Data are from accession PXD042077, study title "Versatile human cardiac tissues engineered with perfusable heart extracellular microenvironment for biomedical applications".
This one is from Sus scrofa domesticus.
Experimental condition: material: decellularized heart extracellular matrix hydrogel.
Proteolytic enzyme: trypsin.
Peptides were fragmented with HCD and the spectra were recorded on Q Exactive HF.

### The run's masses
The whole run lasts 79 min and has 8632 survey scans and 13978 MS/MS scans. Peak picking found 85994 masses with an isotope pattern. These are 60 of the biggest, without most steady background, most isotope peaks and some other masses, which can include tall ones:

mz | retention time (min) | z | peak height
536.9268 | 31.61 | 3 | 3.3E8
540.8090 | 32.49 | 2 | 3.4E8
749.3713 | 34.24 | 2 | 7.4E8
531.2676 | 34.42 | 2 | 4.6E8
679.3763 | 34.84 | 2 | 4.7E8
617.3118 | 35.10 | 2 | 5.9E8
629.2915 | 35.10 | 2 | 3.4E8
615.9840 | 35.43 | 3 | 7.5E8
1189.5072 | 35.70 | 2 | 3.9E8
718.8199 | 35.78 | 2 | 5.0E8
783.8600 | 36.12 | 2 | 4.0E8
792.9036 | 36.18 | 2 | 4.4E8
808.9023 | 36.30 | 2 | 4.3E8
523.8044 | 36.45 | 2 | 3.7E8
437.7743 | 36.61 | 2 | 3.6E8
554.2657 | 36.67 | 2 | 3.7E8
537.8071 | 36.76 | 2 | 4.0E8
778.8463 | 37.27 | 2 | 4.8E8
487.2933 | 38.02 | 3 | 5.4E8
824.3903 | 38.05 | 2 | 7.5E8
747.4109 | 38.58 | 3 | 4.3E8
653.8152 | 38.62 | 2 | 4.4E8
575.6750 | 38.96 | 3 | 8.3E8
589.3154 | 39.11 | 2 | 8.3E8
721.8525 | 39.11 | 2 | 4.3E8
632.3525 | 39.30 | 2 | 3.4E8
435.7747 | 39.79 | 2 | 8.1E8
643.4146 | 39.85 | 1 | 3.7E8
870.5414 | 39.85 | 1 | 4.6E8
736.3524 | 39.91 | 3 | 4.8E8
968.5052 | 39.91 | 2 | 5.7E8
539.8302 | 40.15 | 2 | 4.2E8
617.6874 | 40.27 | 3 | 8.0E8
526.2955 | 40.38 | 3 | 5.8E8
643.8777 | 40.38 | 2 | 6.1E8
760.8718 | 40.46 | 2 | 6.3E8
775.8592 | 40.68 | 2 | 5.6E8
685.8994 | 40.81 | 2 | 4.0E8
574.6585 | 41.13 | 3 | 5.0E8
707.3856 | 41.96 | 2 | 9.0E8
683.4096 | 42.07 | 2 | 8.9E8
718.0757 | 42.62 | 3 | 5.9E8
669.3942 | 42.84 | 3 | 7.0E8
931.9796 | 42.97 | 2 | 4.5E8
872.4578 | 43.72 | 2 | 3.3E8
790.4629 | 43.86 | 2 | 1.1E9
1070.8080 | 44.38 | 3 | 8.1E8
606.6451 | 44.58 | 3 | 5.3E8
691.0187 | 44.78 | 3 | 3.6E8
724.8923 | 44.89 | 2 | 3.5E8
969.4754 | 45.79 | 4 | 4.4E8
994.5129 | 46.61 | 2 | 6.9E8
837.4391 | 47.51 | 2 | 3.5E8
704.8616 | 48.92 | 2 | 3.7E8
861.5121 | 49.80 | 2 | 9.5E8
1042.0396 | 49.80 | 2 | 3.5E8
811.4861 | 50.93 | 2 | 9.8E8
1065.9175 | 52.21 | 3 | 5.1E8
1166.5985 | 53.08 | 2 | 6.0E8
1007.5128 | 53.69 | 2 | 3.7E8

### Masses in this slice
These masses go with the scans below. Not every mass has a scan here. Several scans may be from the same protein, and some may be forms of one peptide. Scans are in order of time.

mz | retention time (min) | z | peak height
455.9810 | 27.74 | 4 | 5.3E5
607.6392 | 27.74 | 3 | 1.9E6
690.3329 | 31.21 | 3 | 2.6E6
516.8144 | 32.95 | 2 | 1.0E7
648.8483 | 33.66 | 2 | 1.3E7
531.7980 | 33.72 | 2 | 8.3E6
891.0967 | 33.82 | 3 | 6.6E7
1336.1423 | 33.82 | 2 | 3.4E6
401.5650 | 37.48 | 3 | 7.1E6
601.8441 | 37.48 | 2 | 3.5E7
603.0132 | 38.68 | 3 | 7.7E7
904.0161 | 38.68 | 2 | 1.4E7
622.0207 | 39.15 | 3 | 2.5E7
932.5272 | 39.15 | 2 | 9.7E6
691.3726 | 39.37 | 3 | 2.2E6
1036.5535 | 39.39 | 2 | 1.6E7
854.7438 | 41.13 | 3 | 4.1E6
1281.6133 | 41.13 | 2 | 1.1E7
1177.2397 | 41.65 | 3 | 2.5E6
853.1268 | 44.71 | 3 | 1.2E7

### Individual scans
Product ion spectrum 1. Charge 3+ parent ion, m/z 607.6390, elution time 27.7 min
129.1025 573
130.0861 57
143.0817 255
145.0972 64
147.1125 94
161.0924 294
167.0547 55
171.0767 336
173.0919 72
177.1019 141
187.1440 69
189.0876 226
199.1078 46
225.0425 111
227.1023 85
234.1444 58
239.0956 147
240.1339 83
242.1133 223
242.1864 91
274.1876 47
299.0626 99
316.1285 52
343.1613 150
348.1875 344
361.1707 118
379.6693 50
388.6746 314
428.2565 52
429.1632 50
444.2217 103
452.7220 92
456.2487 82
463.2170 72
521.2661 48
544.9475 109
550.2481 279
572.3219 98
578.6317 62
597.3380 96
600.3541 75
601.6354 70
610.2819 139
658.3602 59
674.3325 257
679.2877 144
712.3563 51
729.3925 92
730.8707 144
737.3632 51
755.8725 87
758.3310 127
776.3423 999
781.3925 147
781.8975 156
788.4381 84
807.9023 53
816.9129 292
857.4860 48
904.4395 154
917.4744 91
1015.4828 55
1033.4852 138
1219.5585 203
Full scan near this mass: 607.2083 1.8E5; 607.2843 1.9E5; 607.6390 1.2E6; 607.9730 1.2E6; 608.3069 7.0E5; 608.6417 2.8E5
Interpretation: STATIKWEKPESDGGSK
Reliability: very high, 99%
Next best: none
Peak identities: 129.1025 = y1-18, 130.0861 = y1-17, 145.0972 = internal TA-28, 147.1125 = y1, 161.0924 = a2, 171.0767 = b2-18, 173.0919 = internal TA, 189.0876 = b2, 199.1078 = internal PE-28, 227.1023 = internal PE, 234.1444 = y2, 242.1133 = b3-18, 242.1864 = internal IK, 316.1285 = internal WE, 343.1613 = b4-18, 348.1875 = y4, 361.1707 = b4, 379.6693 = y8-18^2+, 388.6746 = y8^2+, 429.1632 = internal PESD, 444.2217 = internal KWE, 452.7220 = y9^2+, 456.2487 = b5-18, 463.2170 = y5, 521.2661 = y14^3+, 544.9475 = y15^3+, 550.2481 = y6, 572.3219 = internal KWEK, 578.6317 = y16^3+, 601.6354 = parent-18^3+, 610.2819 = y11^2+, 674.3325 = y12^2+, 679.2877 = y7, 730.8707 = y13^2+, 737.3632 = b13^2+, 758.3310 = y8-18, 776.3423 = y8, 781.3925 = y14^2+, 781.8975 = y14^2+ 13C, 788.4381 = b7, 807.9023 = y15-18^2+, 816.9129 = y15^2+, 904.4395 = y9, 917.4744 = b8, 1015.4828 = y10-18, 1033.4852 = y10, 1219.5585 = y11

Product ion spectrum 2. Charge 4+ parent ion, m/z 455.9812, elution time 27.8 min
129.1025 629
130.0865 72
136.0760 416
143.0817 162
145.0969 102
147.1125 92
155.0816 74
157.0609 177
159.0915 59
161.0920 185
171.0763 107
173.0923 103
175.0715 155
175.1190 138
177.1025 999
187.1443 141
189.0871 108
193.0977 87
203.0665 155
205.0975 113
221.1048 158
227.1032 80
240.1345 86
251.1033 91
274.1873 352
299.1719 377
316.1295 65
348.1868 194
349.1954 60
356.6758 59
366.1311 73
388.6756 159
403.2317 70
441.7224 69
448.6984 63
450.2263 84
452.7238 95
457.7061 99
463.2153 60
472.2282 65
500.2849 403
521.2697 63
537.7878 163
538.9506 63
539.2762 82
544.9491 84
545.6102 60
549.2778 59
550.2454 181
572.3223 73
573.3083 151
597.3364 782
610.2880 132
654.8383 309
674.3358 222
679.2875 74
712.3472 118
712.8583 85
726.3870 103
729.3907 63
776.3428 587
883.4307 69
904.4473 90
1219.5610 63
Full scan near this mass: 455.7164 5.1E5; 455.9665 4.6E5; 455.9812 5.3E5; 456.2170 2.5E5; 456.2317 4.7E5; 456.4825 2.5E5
The same neutral mass as scan 1, in a different charge state and at about the same time. Shared peaks include that scan's y8^2+, y9, y9^2+, y11, y11^2+, y12^2+, y14^3+ and y15^3+.
Interpretation: STATIKWEKPESDGGSK
Reliability: very high, 99%
Next best: none
Peak identities: 129.1025 = y1-18, 130.0865 = y1-17, 147.1125 = y1, 159.0915 = Imm-W, 161.0920 = a2, 171.0763 = b2-18, 189.0871 = b2, 348.1868 = y4, 349.1954 = b9^3+, 388.6756 = y8^2+, 450.2263 = b8-18^2+, 452.7238 = y9^2+, 463.2153 = y5, 521.2697 = y14^3+, 544.9491 = y15^3+, 550.2454 = y6, 572.3223 = internal KWEK, 610.2880 = y11^2+, 674.3358 = y12^2+, 679.2875 = y7, 776.3428 = y8, 904.4473 = y9, 1219.5610 = y11

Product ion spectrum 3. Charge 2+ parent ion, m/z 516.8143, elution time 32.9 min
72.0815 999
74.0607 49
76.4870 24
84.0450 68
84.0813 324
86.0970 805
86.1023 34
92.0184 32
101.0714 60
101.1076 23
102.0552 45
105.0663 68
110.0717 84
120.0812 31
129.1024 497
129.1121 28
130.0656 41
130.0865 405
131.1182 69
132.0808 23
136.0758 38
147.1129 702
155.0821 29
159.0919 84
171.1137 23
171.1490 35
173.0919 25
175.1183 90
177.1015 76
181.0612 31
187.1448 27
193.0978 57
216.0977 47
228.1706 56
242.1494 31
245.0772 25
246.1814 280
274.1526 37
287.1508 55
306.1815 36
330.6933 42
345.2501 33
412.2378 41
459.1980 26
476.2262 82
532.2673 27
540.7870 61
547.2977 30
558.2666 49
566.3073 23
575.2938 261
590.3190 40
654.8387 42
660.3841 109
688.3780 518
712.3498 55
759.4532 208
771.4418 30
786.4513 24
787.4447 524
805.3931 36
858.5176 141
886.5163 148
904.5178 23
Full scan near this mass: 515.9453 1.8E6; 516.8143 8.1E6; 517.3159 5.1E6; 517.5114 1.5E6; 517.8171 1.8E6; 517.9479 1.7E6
Interpretation: (+57.02)-FRDVIVVK
Reliability: low, 45%
Next best: FRD(+57.02)VIVVK (very low, 20%); something unlisted (very low, 35%)
Peak identities (best match): 72.0815 = Imm-V, 84.0813 = Imm-K-17, 86.0970 = Imm-L/I, 101.1076 = Imm-K, 120.0812 = Imm-F, 129.1024 = y1-18, 129.1121 = Imm-R, 130.0865 = y1-17, 147.1129 = y1, 177.1015 = a1, 228.1706 = y2-18, 246.1814 = y2, 345.2501 = y3, 459.1980 = b3-17, 476.2262 = b3, 547.2977 = a4, 558.2666 = b4-17, 575.2938 = b4, 660.3841 = a5, 688.3780 = b5, 759.4532 = a6, 787.4447 = b6, 858.5176 = a7, 886.5163 = b7

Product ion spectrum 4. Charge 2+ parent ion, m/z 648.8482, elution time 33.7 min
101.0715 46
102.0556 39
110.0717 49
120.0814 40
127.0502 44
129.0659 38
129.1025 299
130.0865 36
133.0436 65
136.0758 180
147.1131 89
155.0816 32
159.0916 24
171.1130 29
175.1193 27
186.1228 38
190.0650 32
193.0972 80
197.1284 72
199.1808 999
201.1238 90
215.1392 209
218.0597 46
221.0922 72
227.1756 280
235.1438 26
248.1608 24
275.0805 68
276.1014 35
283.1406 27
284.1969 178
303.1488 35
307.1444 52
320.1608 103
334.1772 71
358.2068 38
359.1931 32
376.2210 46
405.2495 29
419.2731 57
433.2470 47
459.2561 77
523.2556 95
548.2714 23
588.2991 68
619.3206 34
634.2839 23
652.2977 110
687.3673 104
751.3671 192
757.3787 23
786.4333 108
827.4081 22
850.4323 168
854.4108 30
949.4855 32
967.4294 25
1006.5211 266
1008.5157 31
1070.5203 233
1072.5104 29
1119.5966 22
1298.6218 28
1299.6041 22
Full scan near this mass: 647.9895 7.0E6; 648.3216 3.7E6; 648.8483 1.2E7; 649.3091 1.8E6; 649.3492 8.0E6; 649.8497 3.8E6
Interpretation: IIGYVVEM(+15.99)QTK
Reliability: very high, 99%
Next best: none
Peak identities: 101.0715 = Imm-Q, 102.0556 = Imm-E, 129.1025 = y1-18, 130.0865 = y1-17, 136.0758 = Imm-Y, 147.1131 = y1, 171.1130 = internal IG, 193.0972 = internal GY-28, 199.1808 = a2, 221.0922 = internal GY, 227.1756 = b2, 248.1608 = y2, 276.1014 = internal M(+15.99)Q, 284.1969 = b3, 320.1608 = internal GYV, 334.1772 = internal IGY, 358.2068 = y3-18, 359.1931 = y3-17, 376.2210 = y3, 433.2470 = internal IGYV, 459.2561 = y4-64, 523.2556 = y4, 588.2991 = y5-64, 634.2839 = y5-18, 652.2977 = y5, 687.3673 = y6-64, 751.3671 = y6, 786.4333 = y7-64, 850.4323 = y7, 1006.5211 = y9-64, 1070.5203 = y9

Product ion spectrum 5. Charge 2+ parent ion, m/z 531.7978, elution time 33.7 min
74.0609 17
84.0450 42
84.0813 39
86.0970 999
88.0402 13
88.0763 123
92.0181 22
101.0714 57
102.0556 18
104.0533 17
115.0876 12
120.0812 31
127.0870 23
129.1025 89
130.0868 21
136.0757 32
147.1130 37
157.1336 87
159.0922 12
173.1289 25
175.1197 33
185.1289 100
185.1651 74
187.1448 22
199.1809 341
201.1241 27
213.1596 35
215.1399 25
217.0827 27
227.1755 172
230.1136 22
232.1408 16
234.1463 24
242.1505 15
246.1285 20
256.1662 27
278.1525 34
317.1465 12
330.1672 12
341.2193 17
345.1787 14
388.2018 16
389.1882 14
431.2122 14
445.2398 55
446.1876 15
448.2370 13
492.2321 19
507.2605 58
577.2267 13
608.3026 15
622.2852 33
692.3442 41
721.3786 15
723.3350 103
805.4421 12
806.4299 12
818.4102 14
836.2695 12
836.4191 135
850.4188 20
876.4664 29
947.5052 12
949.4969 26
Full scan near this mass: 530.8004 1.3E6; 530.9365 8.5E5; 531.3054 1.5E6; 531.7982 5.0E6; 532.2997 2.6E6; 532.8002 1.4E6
Interpretation: ILITDTQMK
Reliability: very high, 99%
Next best: none
Peak identities: 74.0609 = Imm-T, 84.0450 = Imm-Q-17, 84.0813 = Imm-K-17, 86.0970 = Imm-L/I, 88.0402 = Imm-D, 101.0714 = Imm-Q, 104.0533 = Imm-M, 129.1025 = y1-18, 130.0868 = y1-17, 147.1130 = y1, 187.1448 = internal IT-28, 199.1809 = a2, 215.1399 = internal IT, 217.0827 = internal TD, 227.1755 = b2, 230.1136 = internal TQ, 278.1525 = y2, 330.1672 = internal ITD, 388.2018 = y3-18, 389.1882 = y3-17, 431.2122 = internal ITDT, 446.1876 = internal TDTQ, 507.2605 = y4, 622.2852 = y5, 723.3350 = y6, 818.4102 = y7-18, 836.4191 = y7, 949.4969 = y8
Probable second peptide in the scan: LAALSIEESK/2 at m/z 530.80, with 185.1289 = b2, 234.1463 = y2, 256.1662 = b3, 492.2321 = y4, 692.3442 = y6, 876.4664 = y8, 947.5052 = y9

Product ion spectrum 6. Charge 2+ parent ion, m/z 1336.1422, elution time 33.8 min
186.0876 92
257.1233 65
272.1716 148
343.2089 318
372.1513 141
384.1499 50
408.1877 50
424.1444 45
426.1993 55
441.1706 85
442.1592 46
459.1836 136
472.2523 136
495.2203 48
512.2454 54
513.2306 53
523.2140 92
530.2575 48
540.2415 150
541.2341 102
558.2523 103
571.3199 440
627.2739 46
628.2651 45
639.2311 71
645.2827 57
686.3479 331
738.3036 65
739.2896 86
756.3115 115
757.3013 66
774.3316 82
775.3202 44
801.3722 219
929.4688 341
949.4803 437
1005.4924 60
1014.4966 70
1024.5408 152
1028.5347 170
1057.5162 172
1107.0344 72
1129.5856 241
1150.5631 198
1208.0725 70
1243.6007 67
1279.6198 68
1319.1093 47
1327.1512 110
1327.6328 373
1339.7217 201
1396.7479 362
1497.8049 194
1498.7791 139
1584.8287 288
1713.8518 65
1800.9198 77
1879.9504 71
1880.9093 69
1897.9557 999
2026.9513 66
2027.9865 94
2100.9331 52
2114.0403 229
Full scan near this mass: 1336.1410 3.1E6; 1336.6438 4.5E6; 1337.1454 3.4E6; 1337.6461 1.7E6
Interpretation: NAADSVSEPSESTGPITVKDDVEAPR
Reliability: very high, 99%
Next best: none
Peak identities: 186.0876 = b2, 257.1233 = b3, 272.1716 = y2, 343.2089 = y3, 372.1513 = b4, 441.1706 = b5-18, 442.1592 = b5-17, 459.1836 = b5, 472.2523 = y4, 530.2575 = a6, 540.2415 = b6-18, 558.2523 = b6, 571.3199 = y5, 627.2739 = b7-18, 628.2651 = b7-17, 645.2827 = b7, 686.3479 = y6, 756.3115 = b8-18, 757.3013 = b8-17, 774.3316 = b8, 801.3722 = y7, 929.4688 = y8, 949.4803 = y18^2+, 1005.4924 = y19-17^2+, 1028.5347 = y9, 1057.5162 = y20^2+, 1129.5856 = y10, 1150.5631 = y22^2+, 1208.0725 = y23^2+, 1243.6007 = y24^2+, 1327.6328 = parent-17^2+, 1339.7217 = y12, 1396.7479 = y13, 1497.8049 = y14, 1584.8287 = y15, 1713.8518 = y16, 1800.9198 = y17, 1879.9504 = y18-18, 1880.9093 = y18-17, 1897.9557 = y18, 2100.9331 = b21, 2114.0403 = y20

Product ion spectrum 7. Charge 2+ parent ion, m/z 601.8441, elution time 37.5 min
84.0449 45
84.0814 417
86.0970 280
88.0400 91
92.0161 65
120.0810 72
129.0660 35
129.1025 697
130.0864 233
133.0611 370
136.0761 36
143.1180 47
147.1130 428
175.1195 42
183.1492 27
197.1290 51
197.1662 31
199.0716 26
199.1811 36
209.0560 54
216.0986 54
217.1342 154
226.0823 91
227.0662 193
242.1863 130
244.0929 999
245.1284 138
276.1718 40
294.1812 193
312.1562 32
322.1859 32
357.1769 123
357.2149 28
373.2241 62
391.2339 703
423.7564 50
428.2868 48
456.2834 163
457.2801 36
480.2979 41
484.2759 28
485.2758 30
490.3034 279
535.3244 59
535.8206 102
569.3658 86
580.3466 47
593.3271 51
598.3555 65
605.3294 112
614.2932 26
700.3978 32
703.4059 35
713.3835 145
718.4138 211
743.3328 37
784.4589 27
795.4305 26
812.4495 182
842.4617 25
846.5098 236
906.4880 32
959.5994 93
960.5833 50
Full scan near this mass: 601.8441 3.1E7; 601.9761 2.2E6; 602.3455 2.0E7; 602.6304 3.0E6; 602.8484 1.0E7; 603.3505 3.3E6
Interpretation: DQLKIDVPFK
Reliability: very high, 99%
Next best: none
Peak identities: 84.0449 = Imm-Q-17, 84.0814 = Imm-K-17, 86.0970 = Imm-L/I, 88.0400 = a1, 120.0810 = Imm-F, 129.1025 = y1-18, 130.0864 = y1-17, 147.1130 = y1, 197.1290 = internal VP, 216.0986 = a2, 217.1342 = internal PF-28, 226.0823 = b2-18, 227.0662 = b2-17, 242.1863 = internal LK, 244.0929 = b2, 245.1284 = internal PF, 276.1718 = y2-18, 294.1812 = y2, 312.1562 = internal DVP, 357.1769 = b3, 357.2149 = internal KID, 373.2241 = y3-18, 391.2339 = y3, 423.7564 = y7^2+, 456.2834 = internal KIDV, 457.2801 = a4, 480.2979 = y8^2+, 485.2758 = b4, 490.3034 = y4, 535.3244 = y9-18^2+, 535.8206 = y9-17^2+, 580.3466 = b5-18, 593.3271 = parent-17^2+, 598.3555 = b5, 605.3294 = y5, 700.3978 = y6-18, 713.3835 = b6, 718.4138 = y6, 784.4589 = a7, 795.4305 = b7-17, 812.4495 = b7, 846.5098 = y7, 959.5994 = y8

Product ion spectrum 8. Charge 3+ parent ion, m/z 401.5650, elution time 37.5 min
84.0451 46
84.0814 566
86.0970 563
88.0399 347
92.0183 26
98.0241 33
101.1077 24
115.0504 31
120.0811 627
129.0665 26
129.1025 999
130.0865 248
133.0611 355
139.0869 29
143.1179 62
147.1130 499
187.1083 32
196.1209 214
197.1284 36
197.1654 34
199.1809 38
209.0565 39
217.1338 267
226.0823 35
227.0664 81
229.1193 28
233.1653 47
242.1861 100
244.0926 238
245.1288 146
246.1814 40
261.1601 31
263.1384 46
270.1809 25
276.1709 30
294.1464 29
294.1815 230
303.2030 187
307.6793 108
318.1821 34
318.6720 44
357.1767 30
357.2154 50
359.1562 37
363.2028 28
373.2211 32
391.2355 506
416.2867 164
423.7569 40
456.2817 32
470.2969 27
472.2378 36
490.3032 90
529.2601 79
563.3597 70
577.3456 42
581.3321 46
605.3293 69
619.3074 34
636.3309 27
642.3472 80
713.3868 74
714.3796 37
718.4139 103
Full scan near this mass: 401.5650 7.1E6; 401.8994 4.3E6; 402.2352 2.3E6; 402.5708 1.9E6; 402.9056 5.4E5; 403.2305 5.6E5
Same neutral mass as scan 7, at another charge and at about the same time. The peaks in common include scan 7's b6, y1, y2, y3, y4, y5, y6 and y7^2+.
Interpretation: DQLKIDVPFK
Reliability: very high, 99%
Next best: none
Peak identities: 84.0451 = Imm-Q-17, 84.0814 = Imm-K-17, 86.0970 = Imm-L/I, 88.0399 = a1, 101.1077 = Imm-K, 120.0811 = Imm-F, 129.1025 = y1-18, 130.0865 = y1-17, 147.1130 = y1, 196.1209 = y3^2+, 197.1284 = internal VP, 217.1338 = internal PF-28, 226.0823 = b2-18, 227.0664 = b2-17, 229.1193 = internal ID, 242.1861 = internal LK, 244.0926 = b2, 245.1288 = internal PF, 276.1709 = y2-18, 294.1815 = y2, 357.1767 = b3, 357.2154 = internal KID, 373.2211 = y3-18, 391.2355 = y3, 423.7569 = y7^2+, 456.2817 = internal KIDV, 470.2969 = internal LKID, 490.3032 = y4, 581.3321 = b5-17, 605.3293 = y5, 713.3868 = b6, 718.4139 = y6

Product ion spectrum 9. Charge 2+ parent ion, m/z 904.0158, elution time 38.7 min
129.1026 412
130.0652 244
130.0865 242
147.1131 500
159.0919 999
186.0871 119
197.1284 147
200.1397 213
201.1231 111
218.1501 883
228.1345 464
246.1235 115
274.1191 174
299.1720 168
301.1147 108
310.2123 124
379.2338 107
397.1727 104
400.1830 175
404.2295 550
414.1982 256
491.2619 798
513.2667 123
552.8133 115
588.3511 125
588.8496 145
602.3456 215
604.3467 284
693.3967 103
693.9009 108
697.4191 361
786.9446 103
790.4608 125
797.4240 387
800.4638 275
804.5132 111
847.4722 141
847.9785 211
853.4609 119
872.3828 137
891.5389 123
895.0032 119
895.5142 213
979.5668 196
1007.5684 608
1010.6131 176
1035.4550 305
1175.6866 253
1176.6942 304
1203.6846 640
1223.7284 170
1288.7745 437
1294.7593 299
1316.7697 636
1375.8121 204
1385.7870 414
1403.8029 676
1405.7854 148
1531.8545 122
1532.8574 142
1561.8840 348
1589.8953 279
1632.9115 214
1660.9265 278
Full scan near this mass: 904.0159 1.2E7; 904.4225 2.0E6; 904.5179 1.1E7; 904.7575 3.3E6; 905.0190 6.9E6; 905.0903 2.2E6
Interpretation: INADVAGRPLPVISWAK
Reliability: very high, 99%
Next best: none
Peak identities: 129.1026 = y1-18, 130.0865 = y1-17, 147.1131 = y1, 159.0919 = Imm-W, 186.0871 = internal NA, 197.1284 = internal PV, 200.1397 = a2, 201.1231 = y2-17, 218.1501 = y2, 228.1345 = b2, 246.1235 = internal SW-28, 274.1191 = internal SW, 299.1720 = b3, 301.1147 = internal NAD, 310.2123 = internal LPV, 397.1727 = b4-17, 400.1830 = internal NADV, 404.2295 = y3, 414.1982 = b4, 491.2619 = y4, 513.2667 = b5, 552.8133 = b11^2+, 602.3456 = b12^2+, 604.3467 = y5, 693.3967 = b14-18^2+, 693.9009 = b14-18^2+ 13C, 697.4191 = y13^2+, 797.4240 = b8, 800.4638 = y7, 847.4722 = y16^2+, 847.9785 = y16^2+ 13C, 895.0032 = parent-18^2+, 979.5668 = a10, 1007.5684 = b10, 1010.6131 = y9, 1175.6866 = a12, 1176.6942 = a12 13C, 1203.6846 = b12, 1223.7284 = y11, 1288.7745 = a13, 1294.7593 = y12, 1316.7697 = b13, 1375.8121 = y13-18, 1385.7870 = b14-18, 1403.8029 = b14, 1561.8840 = y15-18, 1589.8953 = b15, 1660.9265 = b16

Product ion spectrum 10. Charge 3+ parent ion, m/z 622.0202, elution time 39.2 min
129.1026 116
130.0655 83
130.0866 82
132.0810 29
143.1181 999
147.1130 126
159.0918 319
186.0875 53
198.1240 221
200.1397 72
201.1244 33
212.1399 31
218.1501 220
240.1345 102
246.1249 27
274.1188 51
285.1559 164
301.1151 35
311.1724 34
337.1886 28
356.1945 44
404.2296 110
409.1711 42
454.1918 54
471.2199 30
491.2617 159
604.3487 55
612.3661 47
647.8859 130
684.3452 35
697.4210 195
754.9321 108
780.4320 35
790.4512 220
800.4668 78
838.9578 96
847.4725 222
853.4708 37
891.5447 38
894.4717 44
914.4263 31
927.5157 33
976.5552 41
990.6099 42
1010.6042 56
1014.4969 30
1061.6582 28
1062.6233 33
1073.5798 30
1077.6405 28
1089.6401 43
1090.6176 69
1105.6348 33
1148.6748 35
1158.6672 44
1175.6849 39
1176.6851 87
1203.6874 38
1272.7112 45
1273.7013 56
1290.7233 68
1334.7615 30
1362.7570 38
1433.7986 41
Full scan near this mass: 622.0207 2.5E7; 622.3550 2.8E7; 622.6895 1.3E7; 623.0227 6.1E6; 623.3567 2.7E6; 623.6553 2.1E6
Against scan 9, this peptide measures about 57.02 Da heavier. Shared peaks include scan 9's y2, y3, y4, y5, y7, y9, y13^2+ and y16^2+. Moved by the same mass: scan 9's b2 to 285.1559, b3 to 356.1945, b4 to 471.2199.
Interpretation: (+57.02)-INADVAGRPLPVISWAK
Reliability: high, 85%
Next best: something unlisted (very low, 15%)
Peak identities: 129.1026 = y1-18, 130.0866 = y1-17, 143.1181 = a1, 147.1130 = y1, 159.0918 = Imm-W, 186.0875 = internal NA, 200.1397 = y2-18, 201.1244 = y2-17, 218.1501 = y2, 246.1249 = internal SW-28, 274.1188 = internal SW, 285.1559 = b2, 301.1151 = internal NAD, 356.1945 = b3, 404.2296 = y3, 454.1918 = b4-17, 471.2199 = b4, 491.2617 = y4, 604.3487 = y5, 612.3661 = y11^2+, 647.8859 = y12^2+, 697.4210 = y13^2+, 754.9321 = y14^2+, 790.4512 = y15^2+, 800.4668 = y7, 838.9578 = y16-17^2+, 847.4725 = y16^2+, 1010.6042 = y9

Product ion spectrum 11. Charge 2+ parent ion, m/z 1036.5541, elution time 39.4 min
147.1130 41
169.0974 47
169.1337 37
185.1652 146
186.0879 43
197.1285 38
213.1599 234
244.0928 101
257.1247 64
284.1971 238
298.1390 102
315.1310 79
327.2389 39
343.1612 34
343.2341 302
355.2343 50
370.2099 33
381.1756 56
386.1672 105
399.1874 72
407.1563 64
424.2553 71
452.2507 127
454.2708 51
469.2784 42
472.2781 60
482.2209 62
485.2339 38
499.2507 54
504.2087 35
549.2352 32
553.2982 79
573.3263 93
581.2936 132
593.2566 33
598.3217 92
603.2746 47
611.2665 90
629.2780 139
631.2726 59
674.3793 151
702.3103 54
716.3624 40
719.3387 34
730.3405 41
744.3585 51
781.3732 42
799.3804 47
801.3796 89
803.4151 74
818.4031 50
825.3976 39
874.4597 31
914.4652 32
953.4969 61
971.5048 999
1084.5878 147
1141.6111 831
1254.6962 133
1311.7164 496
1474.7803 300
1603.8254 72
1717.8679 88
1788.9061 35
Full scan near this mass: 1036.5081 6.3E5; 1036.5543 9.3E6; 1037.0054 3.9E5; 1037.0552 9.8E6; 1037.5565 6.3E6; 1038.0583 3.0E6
Interpretation: VLAANEYGIGLPAETTEPVK
Reliability: very high, 99%
Next best: none
Peak identities: 147.1130 = y1, 169.0974 = internal PA, 169.1337 = internal PV-28, 185.1652 = a2, 186.0879 = internal AN, 197.1285 = internal PV, 213.1599 = b2, 244.0928 = internal NE, 257.1247 = internal AAN, 284.1971 = b3, 298.1390 = internal PAE, 315.1310 = internal ANE, 327.2389 = a4, 343.2341 = y3, 355.2343 = b4, 370.2099 = internal LAAN, 386.1672 = internal AANE, 399.1874 = internal PAET, 407.1563 = internal NEY, 452.2507 = b5-17, 454.2708 = y4-18, 469.2784 = b5, 472.2781 = y4, 573.3263 = y5, 581.2936 = b6-17, 598.3217 = b6, 629.2780 = internal PAETTE, 674.3793 = y6, 744.3585 = b7-17, 801.3796 = b8-17, 803.4151 = y7, 818.4031 = b8, 874.4597 = y8, 914.4652 = b9-17, 953.4969 = y9-18, 971.5048 = y9, 1084.5878 = y10, 1141.6111 = y11, 1254.6962 = y12, 1311.7164 = y13, 1474.7803 = y14, 1603.8254 = y15, 1717.8679 = y16, 1788.9061 = y17

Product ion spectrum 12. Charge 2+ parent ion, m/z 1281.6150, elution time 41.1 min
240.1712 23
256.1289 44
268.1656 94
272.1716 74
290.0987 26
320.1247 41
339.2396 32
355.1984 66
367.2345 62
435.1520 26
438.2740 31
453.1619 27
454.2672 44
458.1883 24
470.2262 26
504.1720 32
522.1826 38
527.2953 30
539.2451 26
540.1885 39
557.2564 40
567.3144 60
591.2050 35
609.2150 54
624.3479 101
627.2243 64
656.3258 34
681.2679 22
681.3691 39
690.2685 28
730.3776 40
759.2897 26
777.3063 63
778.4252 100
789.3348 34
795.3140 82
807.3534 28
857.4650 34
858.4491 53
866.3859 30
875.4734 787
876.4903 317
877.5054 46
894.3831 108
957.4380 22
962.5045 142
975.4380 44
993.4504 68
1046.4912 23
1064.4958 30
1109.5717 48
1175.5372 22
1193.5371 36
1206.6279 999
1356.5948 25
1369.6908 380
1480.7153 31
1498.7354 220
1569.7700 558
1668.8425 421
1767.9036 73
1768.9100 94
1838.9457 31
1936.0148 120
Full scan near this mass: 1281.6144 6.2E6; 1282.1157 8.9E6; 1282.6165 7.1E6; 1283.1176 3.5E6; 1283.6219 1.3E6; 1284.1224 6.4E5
Interpretation: SSYSDSPAVVAEYPFSPPGPPGTPR
Reliability: high, 95%
Next best: none
Peak identities: 256.1289 = internal SPA, 268.1656 = internal PAV, 272.1716 = y2, 290.0987 = internal SDS, 320.1247 = b3-18, 355.1984 = internal SPAV, 367.2345 = internal PAVV, 438.2740 = internal PAVVA, 453.1619 = internal SYSD, 522.1826 = b5-18, 527.2953 = y5, 540.1885 = b5, 567.3144 = internal PAVVAE, 609.2150 = b6-18, 624.3479 = y6, 627.2243 = b6, 681.3691 = y7, 777.3063 = b8-18, 778.4252 = y8, 795.3140 = b8, 857.4650 = y9-18, 858.4491 = y9-17, 866.3859 = a9, 875.4734 = y9, 894.3831 = b9, 962.5045 = y10, 975.4380 = b10-18, 993.4504 = b10, 1046.4912 = b11-18, 1064.4958 = b11, 1109.5717 = y11, 1175.5372 = b12-18, 1193.5371 = b12, 1206.6279 = y12, 1356.5948 = b13, 1369.6908 = y13, 1480.7153 = y14-18, 1498.7354 = y14, 1569.7700 = y15, 1668.8425 = y16, 1767.9036 = y17, 1768.9100 = y17 13C, 1838.9457 = y18, 1936.0148 = y19

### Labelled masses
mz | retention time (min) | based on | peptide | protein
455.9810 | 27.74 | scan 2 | STATIKWEKPESDGGSK | Titin (A0A8D0P1X1)
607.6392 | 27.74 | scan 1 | STATIKWEKPESDGGSK | Titin (A0A8D0P1X1)
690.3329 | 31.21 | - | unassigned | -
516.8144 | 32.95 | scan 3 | (+57.02)-FRDVIVVK (only a guess) | Titin (A0A8D0P1X1), if the peptide is right
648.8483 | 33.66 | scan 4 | IIGYVVEM(+15.99)QTK | Titin (A0A8D0P1X1)
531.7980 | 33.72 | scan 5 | ILITDTQMK | Titin (A0A8D0P1X1)
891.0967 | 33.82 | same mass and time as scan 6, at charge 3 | NAADSVSEPSESTGPITVKDDVEAPR | Titin (A0A8D0P1X1)
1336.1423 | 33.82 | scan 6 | NAADSVSEPSESTGPITVKDDVEAPR | Titin (A0A8D0P1X1)
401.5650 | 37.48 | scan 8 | DQLKIDVPFK | Titin (A0A8D0P1X1)
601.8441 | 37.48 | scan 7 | DQLKIDVPFK | Titin (A0A8D0P1X1)
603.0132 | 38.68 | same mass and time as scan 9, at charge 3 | INADVAGRPLPVISWAK | Titin (A0A8D0P1X1)
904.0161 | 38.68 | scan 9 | INADVAGRPLPVISWAK | Titin (A0A8D0P1X1)
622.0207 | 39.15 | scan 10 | (+57.02)-INADVAGRPLPVISWAK | Titin (A0A8D0P1X1)
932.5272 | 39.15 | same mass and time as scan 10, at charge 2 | (+57.02)-INADVAGRPLPVISWAK | Titin (A0A8D0P1X1)
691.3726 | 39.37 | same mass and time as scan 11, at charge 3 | VLAANEYGIGLPAETTEPVK | Titin (A0A8D0P1X1)
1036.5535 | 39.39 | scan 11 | VLAANEYGIGLPAETTEPVK | Titin (A0A8D0P1X1)
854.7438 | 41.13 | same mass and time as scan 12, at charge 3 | SSYSDSPAVVAEYPFSPPGPPGTPR | Titin (A0A8D0P1X1)
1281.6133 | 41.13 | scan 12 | SSYSDSPAVVAEYPFSPPGPPGTPR | Titin (A0A8D0P1X1)
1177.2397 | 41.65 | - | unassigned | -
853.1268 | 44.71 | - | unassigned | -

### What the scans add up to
- Scans 1, 2, 4, 5, 6, 7, 8, 9, 10, 11 and 12: 8 peptides of Titin (A0A8D0P1X1). These scans cover residues 18880-18899, 18918-18945, 19018-19027, 19178-19202, 19247-19255, 19371-19396 and 19417-19433 of its 27034 residues. Scan 3 may belong here too.